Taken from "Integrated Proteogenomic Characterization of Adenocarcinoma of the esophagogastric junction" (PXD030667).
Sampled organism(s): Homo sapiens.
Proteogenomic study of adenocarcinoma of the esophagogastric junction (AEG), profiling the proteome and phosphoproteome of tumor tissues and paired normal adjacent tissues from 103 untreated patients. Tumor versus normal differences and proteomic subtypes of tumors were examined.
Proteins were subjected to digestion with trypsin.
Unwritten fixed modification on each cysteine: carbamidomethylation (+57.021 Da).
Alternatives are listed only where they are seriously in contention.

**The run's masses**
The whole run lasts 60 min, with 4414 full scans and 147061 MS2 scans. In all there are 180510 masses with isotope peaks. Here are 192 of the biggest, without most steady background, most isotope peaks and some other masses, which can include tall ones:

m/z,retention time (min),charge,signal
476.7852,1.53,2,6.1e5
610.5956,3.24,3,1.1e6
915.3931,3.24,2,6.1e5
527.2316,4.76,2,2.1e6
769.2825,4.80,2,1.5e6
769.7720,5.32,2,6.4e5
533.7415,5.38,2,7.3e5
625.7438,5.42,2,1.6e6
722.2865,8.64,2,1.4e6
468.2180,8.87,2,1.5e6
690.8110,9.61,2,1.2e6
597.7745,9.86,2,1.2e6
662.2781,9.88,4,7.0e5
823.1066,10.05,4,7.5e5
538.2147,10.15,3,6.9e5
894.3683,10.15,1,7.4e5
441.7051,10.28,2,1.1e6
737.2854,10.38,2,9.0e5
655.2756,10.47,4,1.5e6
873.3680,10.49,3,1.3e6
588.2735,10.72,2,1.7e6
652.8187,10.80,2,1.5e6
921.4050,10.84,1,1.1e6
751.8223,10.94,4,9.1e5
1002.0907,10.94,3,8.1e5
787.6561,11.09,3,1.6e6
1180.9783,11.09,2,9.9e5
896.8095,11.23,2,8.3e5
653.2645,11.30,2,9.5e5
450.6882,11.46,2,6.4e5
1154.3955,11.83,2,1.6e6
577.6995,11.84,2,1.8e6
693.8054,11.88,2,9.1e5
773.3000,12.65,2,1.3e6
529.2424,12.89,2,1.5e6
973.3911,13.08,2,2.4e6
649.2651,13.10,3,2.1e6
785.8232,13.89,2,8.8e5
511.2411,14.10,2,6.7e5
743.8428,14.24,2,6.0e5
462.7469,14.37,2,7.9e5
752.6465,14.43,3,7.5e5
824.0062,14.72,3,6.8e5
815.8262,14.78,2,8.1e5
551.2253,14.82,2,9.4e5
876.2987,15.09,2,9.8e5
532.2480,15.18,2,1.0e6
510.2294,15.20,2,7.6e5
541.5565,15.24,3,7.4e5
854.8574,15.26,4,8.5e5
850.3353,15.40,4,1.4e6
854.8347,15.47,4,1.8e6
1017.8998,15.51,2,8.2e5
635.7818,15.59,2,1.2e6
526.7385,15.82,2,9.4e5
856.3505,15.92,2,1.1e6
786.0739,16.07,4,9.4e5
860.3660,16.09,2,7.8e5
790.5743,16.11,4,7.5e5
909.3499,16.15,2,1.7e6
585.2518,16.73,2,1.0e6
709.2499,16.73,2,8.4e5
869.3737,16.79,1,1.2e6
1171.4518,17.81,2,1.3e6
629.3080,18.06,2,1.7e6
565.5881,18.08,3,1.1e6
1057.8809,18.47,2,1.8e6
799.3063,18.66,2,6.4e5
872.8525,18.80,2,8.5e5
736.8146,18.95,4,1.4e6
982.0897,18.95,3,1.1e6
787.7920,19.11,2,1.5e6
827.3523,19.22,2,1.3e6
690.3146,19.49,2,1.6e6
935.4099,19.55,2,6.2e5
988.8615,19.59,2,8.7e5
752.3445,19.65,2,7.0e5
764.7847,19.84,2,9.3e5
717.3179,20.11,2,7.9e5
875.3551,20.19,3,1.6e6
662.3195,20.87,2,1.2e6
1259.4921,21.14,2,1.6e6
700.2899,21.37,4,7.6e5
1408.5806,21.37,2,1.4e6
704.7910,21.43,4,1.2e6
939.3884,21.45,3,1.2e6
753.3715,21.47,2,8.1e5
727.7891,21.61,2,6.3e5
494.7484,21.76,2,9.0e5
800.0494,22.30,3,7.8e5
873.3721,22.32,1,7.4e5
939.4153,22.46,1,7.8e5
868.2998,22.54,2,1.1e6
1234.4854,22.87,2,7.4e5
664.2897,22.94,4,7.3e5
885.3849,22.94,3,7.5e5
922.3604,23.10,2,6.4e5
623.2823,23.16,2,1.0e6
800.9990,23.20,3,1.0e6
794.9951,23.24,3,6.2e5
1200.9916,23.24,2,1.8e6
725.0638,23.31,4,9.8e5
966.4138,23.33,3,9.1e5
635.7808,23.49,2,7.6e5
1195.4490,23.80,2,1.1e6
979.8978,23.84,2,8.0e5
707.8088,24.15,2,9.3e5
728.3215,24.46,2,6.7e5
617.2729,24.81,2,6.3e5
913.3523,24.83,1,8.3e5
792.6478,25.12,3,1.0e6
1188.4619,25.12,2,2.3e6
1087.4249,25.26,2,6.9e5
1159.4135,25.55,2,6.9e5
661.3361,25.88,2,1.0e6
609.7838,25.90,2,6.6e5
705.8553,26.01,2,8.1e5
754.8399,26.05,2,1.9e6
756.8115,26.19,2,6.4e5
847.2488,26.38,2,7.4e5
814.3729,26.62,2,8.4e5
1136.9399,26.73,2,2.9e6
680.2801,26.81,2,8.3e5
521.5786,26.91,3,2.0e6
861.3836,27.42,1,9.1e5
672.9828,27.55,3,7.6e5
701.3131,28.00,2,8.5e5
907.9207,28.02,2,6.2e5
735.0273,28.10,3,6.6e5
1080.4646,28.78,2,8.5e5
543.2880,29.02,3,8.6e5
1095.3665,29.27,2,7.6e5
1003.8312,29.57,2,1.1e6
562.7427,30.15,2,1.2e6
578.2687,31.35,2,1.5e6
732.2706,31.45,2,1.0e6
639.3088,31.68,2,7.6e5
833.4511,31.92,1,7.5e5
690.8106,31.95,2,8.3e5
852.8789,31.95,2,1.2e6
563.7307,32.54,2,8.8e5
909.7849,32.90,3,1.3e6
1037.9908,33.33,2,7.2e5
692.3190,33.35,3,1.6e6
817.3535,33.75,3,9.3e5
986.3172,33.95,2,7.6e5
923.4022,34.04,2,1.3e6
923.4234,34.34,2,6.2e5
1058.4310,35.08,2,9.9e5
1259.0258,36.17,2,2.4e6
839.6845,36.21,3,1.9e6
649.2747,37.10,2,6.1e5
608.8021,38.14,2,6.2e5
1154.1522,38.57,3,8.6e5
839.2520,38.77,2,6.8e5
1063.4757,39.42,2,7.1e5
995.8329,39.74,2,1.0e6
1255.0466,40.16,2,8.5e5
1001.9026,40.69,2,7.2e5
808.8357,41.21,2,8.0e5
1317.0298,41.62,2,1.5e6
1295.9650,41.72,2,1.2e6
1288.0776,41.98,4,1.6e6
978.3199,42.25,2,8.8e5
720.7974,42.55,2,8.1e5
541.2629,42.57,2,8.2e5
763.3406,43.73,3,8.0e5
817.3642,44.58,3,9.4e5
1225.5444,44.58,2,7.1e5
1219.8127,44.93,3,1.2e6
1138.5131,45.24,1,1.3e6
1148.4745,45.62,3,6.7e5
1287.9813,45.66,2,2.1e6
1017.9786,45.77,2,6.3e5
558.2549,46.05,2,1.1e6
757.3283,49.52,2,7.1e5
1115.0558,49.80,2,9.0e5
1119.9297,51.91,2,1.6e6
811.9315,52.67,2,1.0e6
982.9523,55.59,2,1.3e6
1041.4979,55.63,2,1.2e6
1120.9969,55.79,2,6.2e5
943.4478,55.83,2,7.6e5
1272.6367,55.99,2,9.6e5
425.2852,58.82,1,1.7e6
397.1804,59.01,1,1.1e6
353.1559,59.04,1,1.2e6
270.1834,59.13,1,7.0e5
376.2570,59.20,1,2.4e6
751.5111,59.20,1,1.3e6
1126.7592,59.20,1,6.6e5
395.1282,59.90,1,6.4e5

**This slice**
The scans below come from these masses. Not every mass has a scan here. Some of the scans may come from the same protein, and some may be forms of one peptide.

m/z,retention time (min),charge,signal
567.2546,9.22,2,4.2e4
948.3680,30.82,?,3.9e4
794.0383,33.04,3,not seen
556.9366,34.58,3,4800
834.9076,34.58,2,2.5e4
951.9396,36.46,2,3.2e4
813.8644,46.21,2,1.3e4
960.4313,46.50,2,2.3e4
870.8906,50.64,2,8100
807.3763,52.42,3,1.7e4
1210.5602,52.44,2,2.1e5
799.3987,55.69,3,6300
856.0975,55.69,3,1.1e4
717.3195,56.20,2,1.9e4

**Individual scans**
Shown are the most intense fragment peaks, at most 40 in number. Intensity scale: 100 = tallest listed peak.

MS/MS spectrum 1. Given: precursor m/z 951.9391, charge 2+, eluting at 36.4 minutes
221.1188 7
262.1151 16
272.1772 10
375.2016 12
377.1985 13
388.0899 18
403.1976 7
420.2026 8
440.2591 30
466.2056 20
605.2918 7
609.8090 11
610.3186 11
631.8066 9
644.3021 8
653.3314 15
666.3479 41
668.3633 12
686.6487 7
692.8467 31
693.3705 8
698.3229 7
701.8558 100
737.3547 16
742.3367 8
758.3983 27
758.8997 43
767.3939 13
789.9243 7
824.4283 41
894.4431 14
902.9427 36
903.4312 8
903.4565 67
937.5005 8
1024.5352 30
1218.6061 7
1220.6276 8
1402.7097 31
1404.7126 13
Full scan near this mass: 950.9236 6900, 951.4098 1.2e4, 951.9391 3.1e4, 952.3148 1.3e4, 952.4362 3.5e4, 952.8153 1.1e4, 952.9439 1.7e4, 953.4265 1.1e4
Likeliest peptide: S[Phospho]GYIPSGHSLGTPEPAPR, 0.99
From: Tensin-1 (TNS1, Q9HBL0)
Assignments: 388.0899 b3 | 403.1976 b4-H3PO4 | 440.2591 y4 | 466.2056 int. PSGHS | 609.8090 y12++ | 644.3021 b7-H3PO4 | 653.3314 y13++ | 666.3479 y6 | 692.8467 y14-H2O++ | 701.8558 y14++ | 758.3983 y15++ | 758.8997 y15++ 13C | 767.3939 y7 | 824.4283 y8 | 902.9427 prec-H3PO4++ | 937.5005 y9 | 1024.5352 y10 | 1218.6061 y12 | 1402.7097 y14

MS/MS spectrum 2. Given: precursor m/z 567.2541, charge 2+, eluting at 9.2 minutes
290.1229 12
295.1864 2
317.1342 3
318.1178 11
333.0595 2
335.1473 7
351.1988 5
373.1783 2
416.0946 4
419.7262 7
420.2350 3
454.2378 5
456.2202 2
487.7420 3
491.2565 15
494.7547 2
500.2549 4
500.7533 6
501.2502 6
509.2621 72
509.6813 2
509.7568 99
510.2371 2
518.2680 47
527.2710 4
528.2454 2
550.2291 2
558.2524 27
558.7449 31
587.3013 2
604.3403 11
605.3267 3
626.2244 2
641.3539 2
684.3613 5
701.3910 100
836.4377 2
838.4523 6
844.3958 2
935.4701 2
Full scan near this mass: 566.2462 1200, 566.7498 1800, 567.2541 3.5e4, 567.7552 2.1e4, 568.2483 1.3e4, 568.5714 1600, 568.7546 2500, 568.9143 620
Likeliest peptide: QS[Phospho]HPLTQSR, 0.99
From: Tensin-1 (TNS1, Q9HBL0)
Assignments: 335.1473 b3-H3PO4 | 351.1988 y6++ | 373.1783 y3-NH3 | 416.0946 b3-NH3 | 419.7262 y7++ | 454.2378 y8-H3PO4++ | 491.2565 y4 | 518.2680 prec-H3PO4++ | 558.2524 prec-H2O++ | 558.7449 prec-NH3++ | 604.3403 y5 | 626.2244 b5-NH3 | 684.3613 y6-NH3 | 701.3910 y6 | 838.4523 y7

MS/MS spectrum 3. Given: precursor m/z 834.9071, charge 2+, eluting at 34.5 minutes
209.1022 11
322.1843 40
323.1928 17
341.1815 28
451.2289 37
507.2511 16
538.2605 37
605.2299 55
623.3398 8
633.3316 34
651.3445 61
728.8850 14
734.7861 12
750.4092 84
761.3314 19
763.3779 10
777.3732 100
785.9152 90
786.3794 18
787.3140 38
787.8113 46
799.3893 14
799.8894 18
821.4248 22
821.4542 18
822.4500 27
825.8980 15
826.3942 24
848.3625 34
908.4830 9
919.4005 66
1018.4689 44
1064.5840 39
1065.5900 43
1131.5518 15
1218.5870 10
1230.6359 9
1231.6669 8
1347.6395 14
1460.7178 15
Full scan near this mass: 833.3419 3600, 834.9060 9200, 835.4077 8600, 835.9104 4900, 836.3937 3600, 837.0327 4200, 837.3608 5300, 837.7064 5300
Likeliest peptide: AHLESLVASRPS[Phospho]PQP, 0.99
From: Tensin-1 (TNS1, Q9HBL0)
Assignments: 209.1022 b2 | 322.1843 b3 | 341.1815 y3 | 451.2289 b4 | 507.2511 y5-H3PO4 | 538.2605 b5 | 605.2299 y5 | 633.3316 b6-H2O | 651.3445 b6 | 750.4092 b7 | 761.3314 y6 | 777.3732 b14++ | 785.9152 prec-H3PO4++ | 799.3893 y14++ | 799.8894 y14++ 13C | 821.4248 y8-H3PO4 | 821.4542 b8 | 825.8980 prec-H2O++ | 826.3942 prec-NH3++ | 848.3625 y7 | 908.4830 b9 | 919.4005 y8 | 1018.4689 y9 | 1064.5840 b10 | 1065.5900 b10 13C | 1131.5518 y10 | 1218.5870 y11 | 1347.6395 y12 | 1460.7178 y13

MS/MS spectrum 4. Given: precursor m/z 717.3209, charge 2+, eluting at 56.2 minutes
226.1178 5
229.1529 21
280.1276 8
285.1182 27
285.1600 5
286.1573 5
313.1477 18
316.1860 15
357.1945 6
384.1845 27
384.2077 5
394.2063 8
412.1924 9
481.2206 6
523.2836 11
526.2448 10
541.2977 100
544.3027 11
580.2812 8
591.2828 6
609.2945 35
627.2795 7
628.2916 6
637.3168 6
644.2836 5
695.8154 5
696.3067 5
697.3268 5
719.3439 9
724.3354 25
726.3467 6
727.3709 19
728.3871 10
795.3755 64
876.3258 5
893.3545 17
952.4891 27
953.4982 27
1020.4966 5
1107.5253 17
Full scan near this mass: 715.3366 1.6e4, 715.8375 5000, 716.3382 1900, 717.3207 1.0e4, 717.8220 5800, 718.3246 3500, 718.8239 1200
Likeliest peptide: SQS[Phospho]VPGAWPGASPL, 0.55 or S[Phospho]QSVPGAWPGASPL, 0.35
The fragments leave the site open.
From: Tensin-1 (TNS1, Q9HBL0)
Assignments for the leading candidate: 226.1178 int. PGA | 229.1529 y2 | 285.1182 b3-H3PO4 | 313.1477 int. PGAS | 316.1860 y3 | 384.1845 b4-H3PO4 | 523.2836 y6-H2O | 541.2977 y6 | 609.2945 b7-H3PO4 | 727.3709 y7 | 795.3755 b8-H3PO4 | 876.3258 b8-NH3 | 893.3545 b8 | 952.4891 y10 | 953.4982 y10 13C | 1020.4966 b11-H3PO4 | 1107.5253 b12-H3PO4

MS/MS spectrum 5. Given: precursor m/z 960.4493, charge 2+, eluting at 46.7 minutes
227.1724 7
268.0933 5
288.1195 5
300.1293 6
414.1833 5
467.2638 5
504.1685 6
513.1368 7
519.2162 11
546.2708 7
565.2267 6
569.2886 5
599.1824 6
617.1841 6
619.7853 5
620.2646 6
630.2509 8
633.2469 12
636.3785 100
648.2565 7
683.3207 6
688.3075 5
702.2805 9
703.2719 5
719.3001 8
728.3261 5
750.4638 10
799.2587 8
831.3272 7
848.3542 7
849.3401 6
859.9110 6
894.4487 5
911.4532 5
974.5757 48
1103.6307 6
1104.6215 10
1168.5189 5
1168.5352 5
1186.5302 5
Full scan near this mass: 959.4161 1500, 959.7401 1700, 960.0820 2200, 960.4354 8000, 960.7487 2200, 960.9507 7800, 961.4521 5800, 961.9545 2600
Likeliest peptide: S[Phospho]QSFSEAEPQLPPAPVR, 0.60 or SQSFS[Phospho]EAEPQLPPAPVR, 0.15 or SQS[Phospho]FSEAEPQLPPAPVR, 0.10
The fragments leave the site open.
From: Tensin-1 (TNS1, Q9HBL0)
Assignments for the leading candidate: 288.1195 int. SEA | 513.1368 b4-NH3 | 519.2162 b5-H3PO4 | 599.1824 b5-H2O | 636.3785 y6 | 648.2565 b6-H3PO4 | 719.3001 b7-H3PO4 | 799.2587 b7-H2O | 848.3542 b8-H3PO4 | 911.4532 prec-H3PO4++ | 974.5757 y9 | 1103.6307 y10 | 1186.5302 b11-H3PO4

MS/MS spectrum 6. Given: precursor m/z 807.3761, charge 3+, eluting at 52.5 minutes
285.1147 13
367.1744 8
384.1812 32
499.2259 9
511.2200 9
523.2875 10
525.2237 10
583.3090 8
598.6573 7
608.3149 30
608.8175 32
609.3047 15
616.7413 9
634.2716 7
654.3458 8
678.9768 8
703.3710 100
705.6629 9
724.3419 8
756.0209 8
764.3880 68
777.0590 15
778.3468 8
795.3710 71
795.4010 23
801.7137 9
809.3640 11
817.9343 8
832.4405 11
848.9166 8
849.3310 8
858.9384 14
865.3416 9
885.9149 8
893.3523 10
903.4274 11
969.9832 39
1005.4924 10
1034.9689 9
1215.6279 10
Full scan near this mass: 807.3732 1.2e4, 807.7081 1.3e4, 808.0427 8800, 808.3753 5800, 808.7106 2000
Likeliest peptide: S[Phospho]QSVPGAWPGASPLSSQPLSGSSR, 0.65 or SQS[Phospho]VPGAWPGASPLSSQPLSGSSR, 0.25
The fragments leave the site open.
From: Tensin-1 (TNS1, Q9HBL0)
Assignments for the leading candidate: 285.1147 b3-H3PO4 | 523.2875 int. PGASPL | 608.3149 y12++ | 608.8175 y12++ 13C | 703.3710 y7 | 764.3880 y16++ | 795.3710 b8-H3PO4 | 848.9166 y17-NH3++ | 893.3523 b8 | 969.9832 y20++ | 1005.4924 y10 | 1215.6279 y12

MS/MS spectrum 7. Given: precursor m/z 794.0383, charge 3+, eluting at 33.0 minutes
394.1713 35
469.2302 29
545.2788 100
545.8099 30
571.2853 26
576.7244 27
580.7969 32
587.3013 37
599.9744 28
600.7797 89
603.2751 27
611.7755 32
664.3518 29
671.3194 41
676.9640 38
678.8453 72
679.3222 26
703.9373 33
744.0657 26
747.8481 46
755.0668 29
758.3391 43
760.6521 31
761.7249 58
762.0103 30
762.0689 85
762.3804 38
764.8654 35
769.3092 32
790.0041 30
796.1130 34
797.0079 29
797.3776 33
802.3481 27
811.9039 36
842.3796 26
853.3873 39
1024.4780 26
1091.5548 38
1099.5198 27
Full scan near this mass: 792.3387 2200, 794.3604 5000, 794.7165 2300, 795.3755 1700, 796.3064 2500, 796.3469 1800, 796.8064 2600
Likeliest peptide: TDKTDEPVPGASSATAALS[Phospho]PQEK, 0.50
From: Tensin-1 (TNS1, Q9HBL0), if the peptide is right
Assignments: 394.1713 b7++ | 747.8481 y15++ | 764.8654 b16++ | 797.3776 y16++ | 1024.4780 y9

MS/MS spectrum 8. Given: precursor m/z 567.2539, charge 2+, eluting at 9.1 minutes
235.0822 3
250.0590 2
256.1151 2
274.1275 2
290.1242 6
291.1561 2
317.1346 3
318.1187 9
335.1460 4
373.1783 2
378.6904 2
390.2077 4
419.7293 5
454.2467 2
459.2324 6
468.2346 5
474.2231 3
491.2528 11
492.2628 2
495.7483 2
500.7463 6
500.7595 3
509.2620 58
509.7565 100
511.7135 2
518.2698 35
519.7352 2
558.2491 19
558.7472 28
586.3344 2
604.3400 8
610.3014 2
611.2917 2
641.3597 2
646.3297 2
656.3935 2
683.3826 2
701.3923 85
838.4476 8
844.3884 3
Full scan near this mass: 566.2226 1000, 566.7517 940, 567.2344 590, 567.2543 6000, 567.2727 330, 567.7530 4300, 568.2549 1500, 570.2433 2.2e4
The same precursor as scan 2 and at about the same time. Recurring here: that scan's y4, y5, y6, y7 and y7++.
Likeliest peptide: QS[Phospho]HPLTQSR, 0.99
From: Tensin-1 (TNS1, Q9HBL0)
Assignments: 335.1460 b3-H3PO4 | 373.1783 y3-NH3 | 390.2077 y3 | 419.7293 y7++ | 491.2528 y4 | 518.2698 prec-H3PO4++ | 558.2491 prec-H2O++ | 558.7472 prec-NH3++ | 586.3344 y5-H2O | 604.3400 y5 | 646.3297 b6-H3PO4 | 683.3826 y6-H2O | 701.3923 y6 | 838.4476 y7

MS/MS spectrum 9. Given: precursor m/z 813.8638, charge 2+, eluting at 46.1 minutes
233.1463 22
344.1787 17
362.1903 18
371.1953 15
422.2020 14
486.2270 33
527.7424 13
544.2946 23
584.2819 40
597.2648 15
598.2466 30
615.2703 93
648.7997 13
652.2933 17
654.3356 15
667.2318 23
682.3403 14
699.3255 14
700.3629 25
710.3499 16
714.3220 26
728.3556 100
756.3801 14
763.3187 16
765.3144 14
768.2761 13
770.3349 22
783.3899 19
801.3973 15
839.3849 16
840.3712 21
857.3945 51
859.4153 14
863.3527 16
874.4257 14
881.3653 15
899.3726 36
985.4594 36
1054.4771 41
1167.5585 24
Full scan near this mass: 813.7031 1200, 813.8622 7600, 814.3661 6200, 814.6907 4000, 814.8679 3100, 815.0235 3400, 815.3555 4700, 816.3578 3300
Likeliest peptide: AASQQEIEQS[Phospho]IETL, 0.99
From: Tensin-1 (TNS1, Q9HBL0)
Assignments: 233.1463 y2 | 344.1787 y3-H2O | 362.1903 y3 | 486.2270 b5 | 544.2946 y5-H3PO4 | 597.2648 b6-H2O | 598.2466 b6-NH3 | 615.2703 b6 | 700.3629 a7 | 710.3499 b7-H2O | 728.3556 b7 | 770.3349 y6 | 801.3973 y7-H3PO4 | 839.3849 b8-H2O | 840.3712 b8-NH3 | 857.3945 b8 | 881.3653 y7-H2O | 899.3726 y7 | 985.4594 b9 | 1054.4771 b10-H3PO4 | 1167.5585 b11-H3PO4

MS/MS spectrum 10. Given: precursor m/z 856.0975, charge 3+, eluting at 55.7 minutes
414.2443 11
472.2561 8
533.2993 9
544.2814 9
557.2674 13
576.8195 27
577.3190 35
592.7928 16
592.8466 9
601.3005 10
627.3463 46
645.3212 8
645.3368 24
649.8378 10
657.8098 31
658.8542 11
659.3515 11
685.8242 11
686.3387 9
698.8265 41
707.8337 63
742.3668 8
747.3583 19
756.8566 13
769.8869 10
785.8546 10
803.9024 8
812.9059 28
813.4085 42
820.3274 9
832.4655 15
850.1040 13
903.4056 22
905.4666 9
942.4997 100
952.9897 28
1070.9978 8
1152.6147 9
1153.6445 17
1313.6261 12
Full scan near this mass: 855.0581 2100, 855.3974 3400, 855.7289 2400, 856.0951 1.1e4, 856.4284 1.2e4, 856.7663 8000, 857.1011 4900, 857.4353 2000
Likeliest peptide: VASRPS[Phospho]PQPLAETPIPSLPEFPR, 0.90
From: Tensin-1 (TNS1, Q9HBL0)
Assignments: 414.2443 b4 | 557.2674 b10++ | 576.8195 y10++ | 577.3190 y10++ 13C | 592.7928 b11++ | 627.3463 y11++ | 645.3368 y5 | 658.8542 b13-H3PO4++ | 659.3515 b13-H3PO4++ 13C | 698.8265 b13-H2O++ | 707.8337 b13++ | 747.3583 b14-H2O++ | 803.9024 b15-H2O++ | 812.9059 b15++ | 813.4085 b15++ 13C | 832.4655 y15++ | 850.1040 prec-H2O+++ | 903.4056 b8 | 942.4997 y8 | 952.9897 b18-NH3++ | 1313.6261 b12

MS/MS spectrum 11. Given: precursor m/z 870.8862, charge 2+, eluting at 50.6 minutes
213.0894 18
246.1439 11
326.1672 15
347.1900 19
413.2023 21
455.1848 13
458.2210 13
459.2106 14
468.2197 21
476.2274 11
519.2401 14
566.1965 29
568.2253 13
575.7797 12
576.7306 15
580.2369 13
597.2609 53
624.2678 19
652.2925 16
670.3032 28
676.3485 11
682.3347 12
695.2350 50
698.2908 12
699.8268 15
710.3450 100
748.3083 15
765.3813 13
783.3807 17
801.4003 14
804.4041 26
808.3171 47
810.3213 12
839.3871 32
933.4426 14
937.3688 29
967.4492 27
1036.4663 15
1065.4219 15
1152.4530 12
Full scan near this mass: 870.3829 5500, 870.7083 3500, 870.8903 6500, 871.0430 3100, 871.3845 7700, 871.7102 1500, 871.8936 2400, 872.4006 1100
Likeliest peptide: AAS[Phospho]QQEIEQSIETLN, 0.99
From: Tensin-1 (TNS1, Q9HBL0)
Assignments: 246.1439 y2 | 347.1900 y3 | 458.2210 y4-H2O | 459.2106 y4-NH3 | 468.2197 b5-H3PO4 | 476.2274 y4 | 566.1965 b5 | 597.2609 b6-H3PO4 | 676.3485 y6 | 695.2350 b6 | 710.3450 b7-H3PO4 | 804.4041 y7 | 808.3171 b7 | 839.3871 b8-H3PO4 | 933.4426 y8 | 937.3688 b8 | 967.4492 b9-H3PO4 | 1065.4219 b9 | 1152.4530 b10

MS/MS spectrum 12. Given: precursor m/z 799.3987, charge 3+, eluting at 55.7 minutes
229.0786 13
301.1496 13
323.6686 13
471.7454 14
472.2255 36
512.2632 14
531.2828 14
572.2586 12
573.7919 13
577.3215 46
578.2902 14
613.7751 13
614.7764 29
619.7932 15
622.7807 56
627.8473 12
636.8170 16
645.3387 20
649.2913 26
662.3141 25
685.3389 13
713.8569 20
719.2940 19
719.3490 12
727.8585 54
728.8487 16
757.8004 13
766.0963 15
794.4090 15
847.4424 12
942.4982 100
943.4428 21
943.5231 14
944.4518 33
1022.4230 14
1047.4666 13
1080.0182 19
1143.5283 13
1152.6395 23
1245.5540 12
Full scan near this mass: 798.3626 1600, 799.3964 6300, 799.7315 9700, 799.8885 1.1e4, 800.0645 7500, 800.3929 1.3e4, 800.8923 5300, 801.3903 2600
Likeliest peptide: SRPS[Phospho]PQPLAETPIPSLPEFPR, 0.40 or S[Phospho]RPSPQPLAETPIPSLPEFPR, 0.10
The fragments leave the site open.
From: Tensin-1 (TNS1, Q9HBL0), if the peptide is right
Assignments for the leading candidate: 472.2255 b8++ | 572.2586 b10++ | 573.7919 b11-H3PO4++ | 613.7751 b11-H2O++ | 622.7807 b11++ | 645.3387 y5 | 662.3141 b12-H2O++ | 719.3490 b13-NH3++ | 727.8585 b13++ | 942.4982 y8 | 943.4428 b8 | 1143.5283 b10 | 1152.6395 y10

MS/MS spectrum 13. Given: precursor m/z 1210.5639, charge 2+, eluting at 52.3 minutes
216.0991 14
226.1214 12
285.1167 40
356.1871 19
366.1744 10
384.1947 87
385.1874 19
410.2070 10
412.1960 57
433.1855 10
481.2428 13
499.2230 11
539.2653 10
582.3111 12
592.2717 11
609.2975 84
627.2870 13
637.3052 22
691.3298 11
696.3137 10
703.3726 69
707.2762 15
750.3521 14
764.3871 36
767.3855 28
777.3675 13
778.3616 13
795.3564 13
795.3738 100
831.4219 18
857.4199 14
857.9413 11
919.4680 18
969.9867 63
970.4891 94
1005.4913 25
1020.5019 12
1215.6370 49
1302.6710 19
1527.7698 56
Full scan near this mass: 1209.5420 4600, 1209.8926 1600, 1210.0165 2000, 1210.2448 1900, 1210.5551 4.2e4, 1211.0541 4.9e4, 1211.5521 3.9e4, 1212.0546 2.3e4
Likeliest peptide: SQS[Phospho]VPGAWPGASPLSSQPLSGSSR, 0.70 or S[Phospho]QSVPGAWPGASPLSSQPLSGSSR, 0.20
The fragments leave the site open.
From: Tensin-1 (TNS1, Q9HBL0)
Assignments for the leading candidate: 216.0991 b2 | 285.1167 b3-H3PO4 | 384.1947 b4-H3PO4 | 412.1960 int. PGAW | 481.2428 b5-H3PO4 | 609.2975 b7-H3PO4 | 703.3726 y7 | 707.2762 b7 | 764.3871 y16++ | 795.3738 b8-H3PO4 | 831.4219 y8 | 857.4199 y17++ | 969.9867 y20++ | 970.4891 y20++ 13C | 1005.4913 y10 | 1020.5019 b11-H3PO4 | 1215.6370 y12 | 1302.6710 y13 | 1527.7698 y16

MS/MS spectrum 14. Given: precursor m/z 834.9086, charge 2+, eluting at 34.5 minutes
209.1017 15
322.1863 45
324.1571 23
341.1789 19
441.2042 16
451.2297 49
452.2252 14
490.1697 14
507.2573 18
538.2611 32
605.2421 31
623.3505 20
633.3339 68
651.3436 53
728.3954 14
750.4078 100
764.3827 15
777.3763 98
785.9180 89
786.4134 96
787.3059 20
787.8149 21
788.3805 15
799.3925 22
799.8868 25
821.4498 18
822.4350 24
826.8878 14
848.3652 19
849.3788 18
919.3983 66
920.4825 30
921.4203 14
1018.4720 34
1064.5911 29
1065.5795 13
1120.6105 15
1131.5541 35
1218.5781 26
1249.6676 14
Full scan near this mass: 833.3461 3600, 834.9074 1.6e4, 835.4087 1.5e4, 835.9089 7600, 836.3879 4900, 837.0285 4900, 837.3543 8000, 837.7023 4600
The same precursor as scan 3 and at about the same time. The peaks in common include scan 3's b14++, y3, y7, y8, y9, y10, y11 and y14++.
Likeliest peptide: AHLESLVASRPS[Phospho]PQP, 0.99
From: Tensin-1 (TNS1, Q9HBL0)
Assignments: 209.1017 b2 | 322.1863 b3 | 324.1571 y3-NH3 | 341.1789 y3 | 451.2297 b4 | 490.1697 y4-H2O | 507.2573 y5-H3PO4 | 538.2611 b5 | 623.3505 a6 | 633.3339 b6-H2O | 651.3436 b6 | 728.3954 b14-H3PO4++ | 750.4078 b7 | 777.3763 b14++ | 785.9180 prec-H3PO4++ | 786.4134 prec-H3PO4++ 13C | 799.3925 y14++ | 799.8868 y14++ 13C | 821.4498 b8 | 848.3652 y7 | 919.3983 y8 | 920.4825 y9-H3PO4 | 1018.4720 y9 | 1064.5911 b10 | 1120.6105 y11-H3PO4 | 1131.5541 y10 | 1218.5781 y11 | 1249.6676 y12-H3PO4

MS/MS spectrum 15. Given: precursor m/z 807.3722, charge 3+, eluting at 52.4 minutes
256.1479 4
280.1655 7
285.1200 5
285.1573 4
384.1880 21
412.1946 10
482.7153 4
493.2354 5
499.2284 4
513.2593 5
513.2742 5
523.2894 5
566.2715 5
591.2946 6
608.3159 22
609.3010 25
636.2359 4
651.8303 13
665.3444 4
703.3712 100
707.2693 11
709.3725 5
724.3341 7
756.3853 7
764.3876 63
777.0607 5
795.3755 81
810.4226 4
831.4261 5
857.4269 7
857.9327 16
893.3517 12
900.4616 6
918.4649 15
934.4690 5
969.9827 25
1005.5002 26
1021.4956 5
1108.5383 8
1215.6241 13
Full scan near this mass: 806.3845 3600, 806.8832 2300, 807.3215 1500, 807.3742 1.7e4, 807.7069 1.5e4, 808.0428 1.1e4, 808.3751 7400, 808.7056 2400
Likeliest peptide: SQS[Phospho]VPGAWPGASPLSSQPLSGSSR, 0.50 or S[Phospho]QSVPGAWPGASPLSSQPLSGSSR, 0.45
The fragments leave the site open.
From: Tensin-1 (TNS1, Q9HBL0)
Assignments for the leading candidate: 285.1200 b3-H3PO4 | 384.1880 b4-H3PO4 | 412.1946 int. PGAW | 493.2354 y5 | 566.2715 int. PGAWPG | 608.3159 y12++ | 609.3010 b7-H3PO4 | 636.2359 b6 | 651.8303 y13++ | 703.3712 y7 | 707.2693 b7 | 764.3876 y16++ | 795.3755 b8-H3PO4 | 831.4261 y8 | 857.4269 y17++ | 893.3517 b8 | 918.4649 y9 | 969.9827 y20++ | 1005.5002 y10 | 1215.6241 y12

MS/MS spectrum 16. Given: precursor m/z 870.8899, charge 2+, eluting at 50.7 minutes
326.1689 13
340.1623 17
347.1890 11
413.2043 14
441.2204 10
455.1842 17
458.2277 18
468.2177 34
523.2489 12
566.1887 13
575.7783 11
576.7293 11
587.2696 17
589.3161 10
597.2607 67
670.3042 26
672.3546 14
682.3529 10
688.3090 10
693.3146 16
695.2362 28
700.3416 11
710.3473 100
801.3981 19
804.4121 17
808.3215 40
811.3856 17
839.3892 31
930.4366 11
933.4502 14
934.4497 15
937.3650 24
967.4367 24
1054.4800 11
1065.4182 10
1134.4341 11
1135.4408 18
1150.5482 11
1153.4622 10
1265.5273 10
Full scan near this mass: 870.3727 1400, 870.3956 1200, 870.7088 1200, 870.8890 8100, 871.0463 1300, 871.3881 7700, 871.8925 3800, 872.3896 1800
Same precursor as scan 11 and at about the same time. The peaks in common include scan 11's b5, b6, b7, b8, b9, y3, y7 and y8.
Likeliest peptide: AAS[Phospho]QQEIEQSIETLN, 0.99
From: Tensin-1 (TNS1, Q9HBL0)
Assignments: 340.1623 b4-H3PO4 | 347.1890 y3 | 458.2277 y4-H2O | 468.2177 b5-H3PO4 | 566.1887 b5 | 589.3161 y5 | 597.2607 b6-H3PO4 | 695.2362 b6 | 710.3473 b7-H3PO4 | 804.4121 y7 | 808.3215 b7 | 839.3892 b8-H3PO4 | 933.4502 y8 | 934.4497 y8 13C | 937.3650 b8 | 967.4367 b9-H3PO4 | 1054.4800 b10-H3PO4 | 1065.4182 b9 | 1134.4341 b10-H2O | 1135.4408 b10-NH3 | 1265.5273 b11

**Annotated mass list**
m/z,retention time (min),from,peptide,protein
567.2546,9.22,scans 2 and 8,QS[Phospho]HPLTQSR,TNS1
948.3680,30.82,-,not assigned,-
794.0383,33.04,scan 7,TDKTDEPVPGASSATAALS[Phospho]PQEK (uncertain),"TNS1, if the peptide is right"
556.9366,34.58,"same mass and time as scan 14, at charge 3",AHLESLVASRPS[Phospho]PQP,TNS1
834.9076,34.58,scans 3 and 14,AHLESLVASRPS[Phospho]PQP,TNS1
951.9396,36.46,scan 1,S[Phospho]GYIPSGHSLGTPEPAPR,TNS1
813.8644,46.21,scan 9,AASQQEIEQS[Phospho]IETL,TNS1
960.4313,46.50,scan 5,S[Phospho]QSFSEAEPQLPPAPVR (site uncertain),TNS1
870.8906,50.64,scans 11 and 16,AAS[Phospho]QQEIEQSIETLN,TNS1
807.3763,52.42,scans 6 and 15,S[Phospho]QSVPGAWPGASPLSSQPLSGSSR (site uncertain),TNS1
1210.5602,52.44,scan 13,SQS[Phospho]VPGAWPGASPLSSQPLSGSSR (site uncertain),TNS1
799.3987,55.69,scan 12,SRPS[Phospho]PQPLAETPIPSLPEFPR (only a guess),"TNS1, if the peptide is right"
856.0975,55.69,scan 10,VASRPS[Phospho]PQPLAETPIPSLPEFPR,TNS1
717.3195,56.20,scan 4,SQS[Phospho]VPGAWPGASPL (site uncertain),TNS1

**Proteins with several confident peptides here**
- Scans 1, 2, 3, 4, 5, 6, 8, 9, 10, 11, 13, 14, 15 and 16: 9 peptides of Tensin-1 (TNS1, Q9HBL0). These scans cover residues 744-760, 795-838 and 856-906 of its 1839 residues. Scans 7 and 12 may belong here too.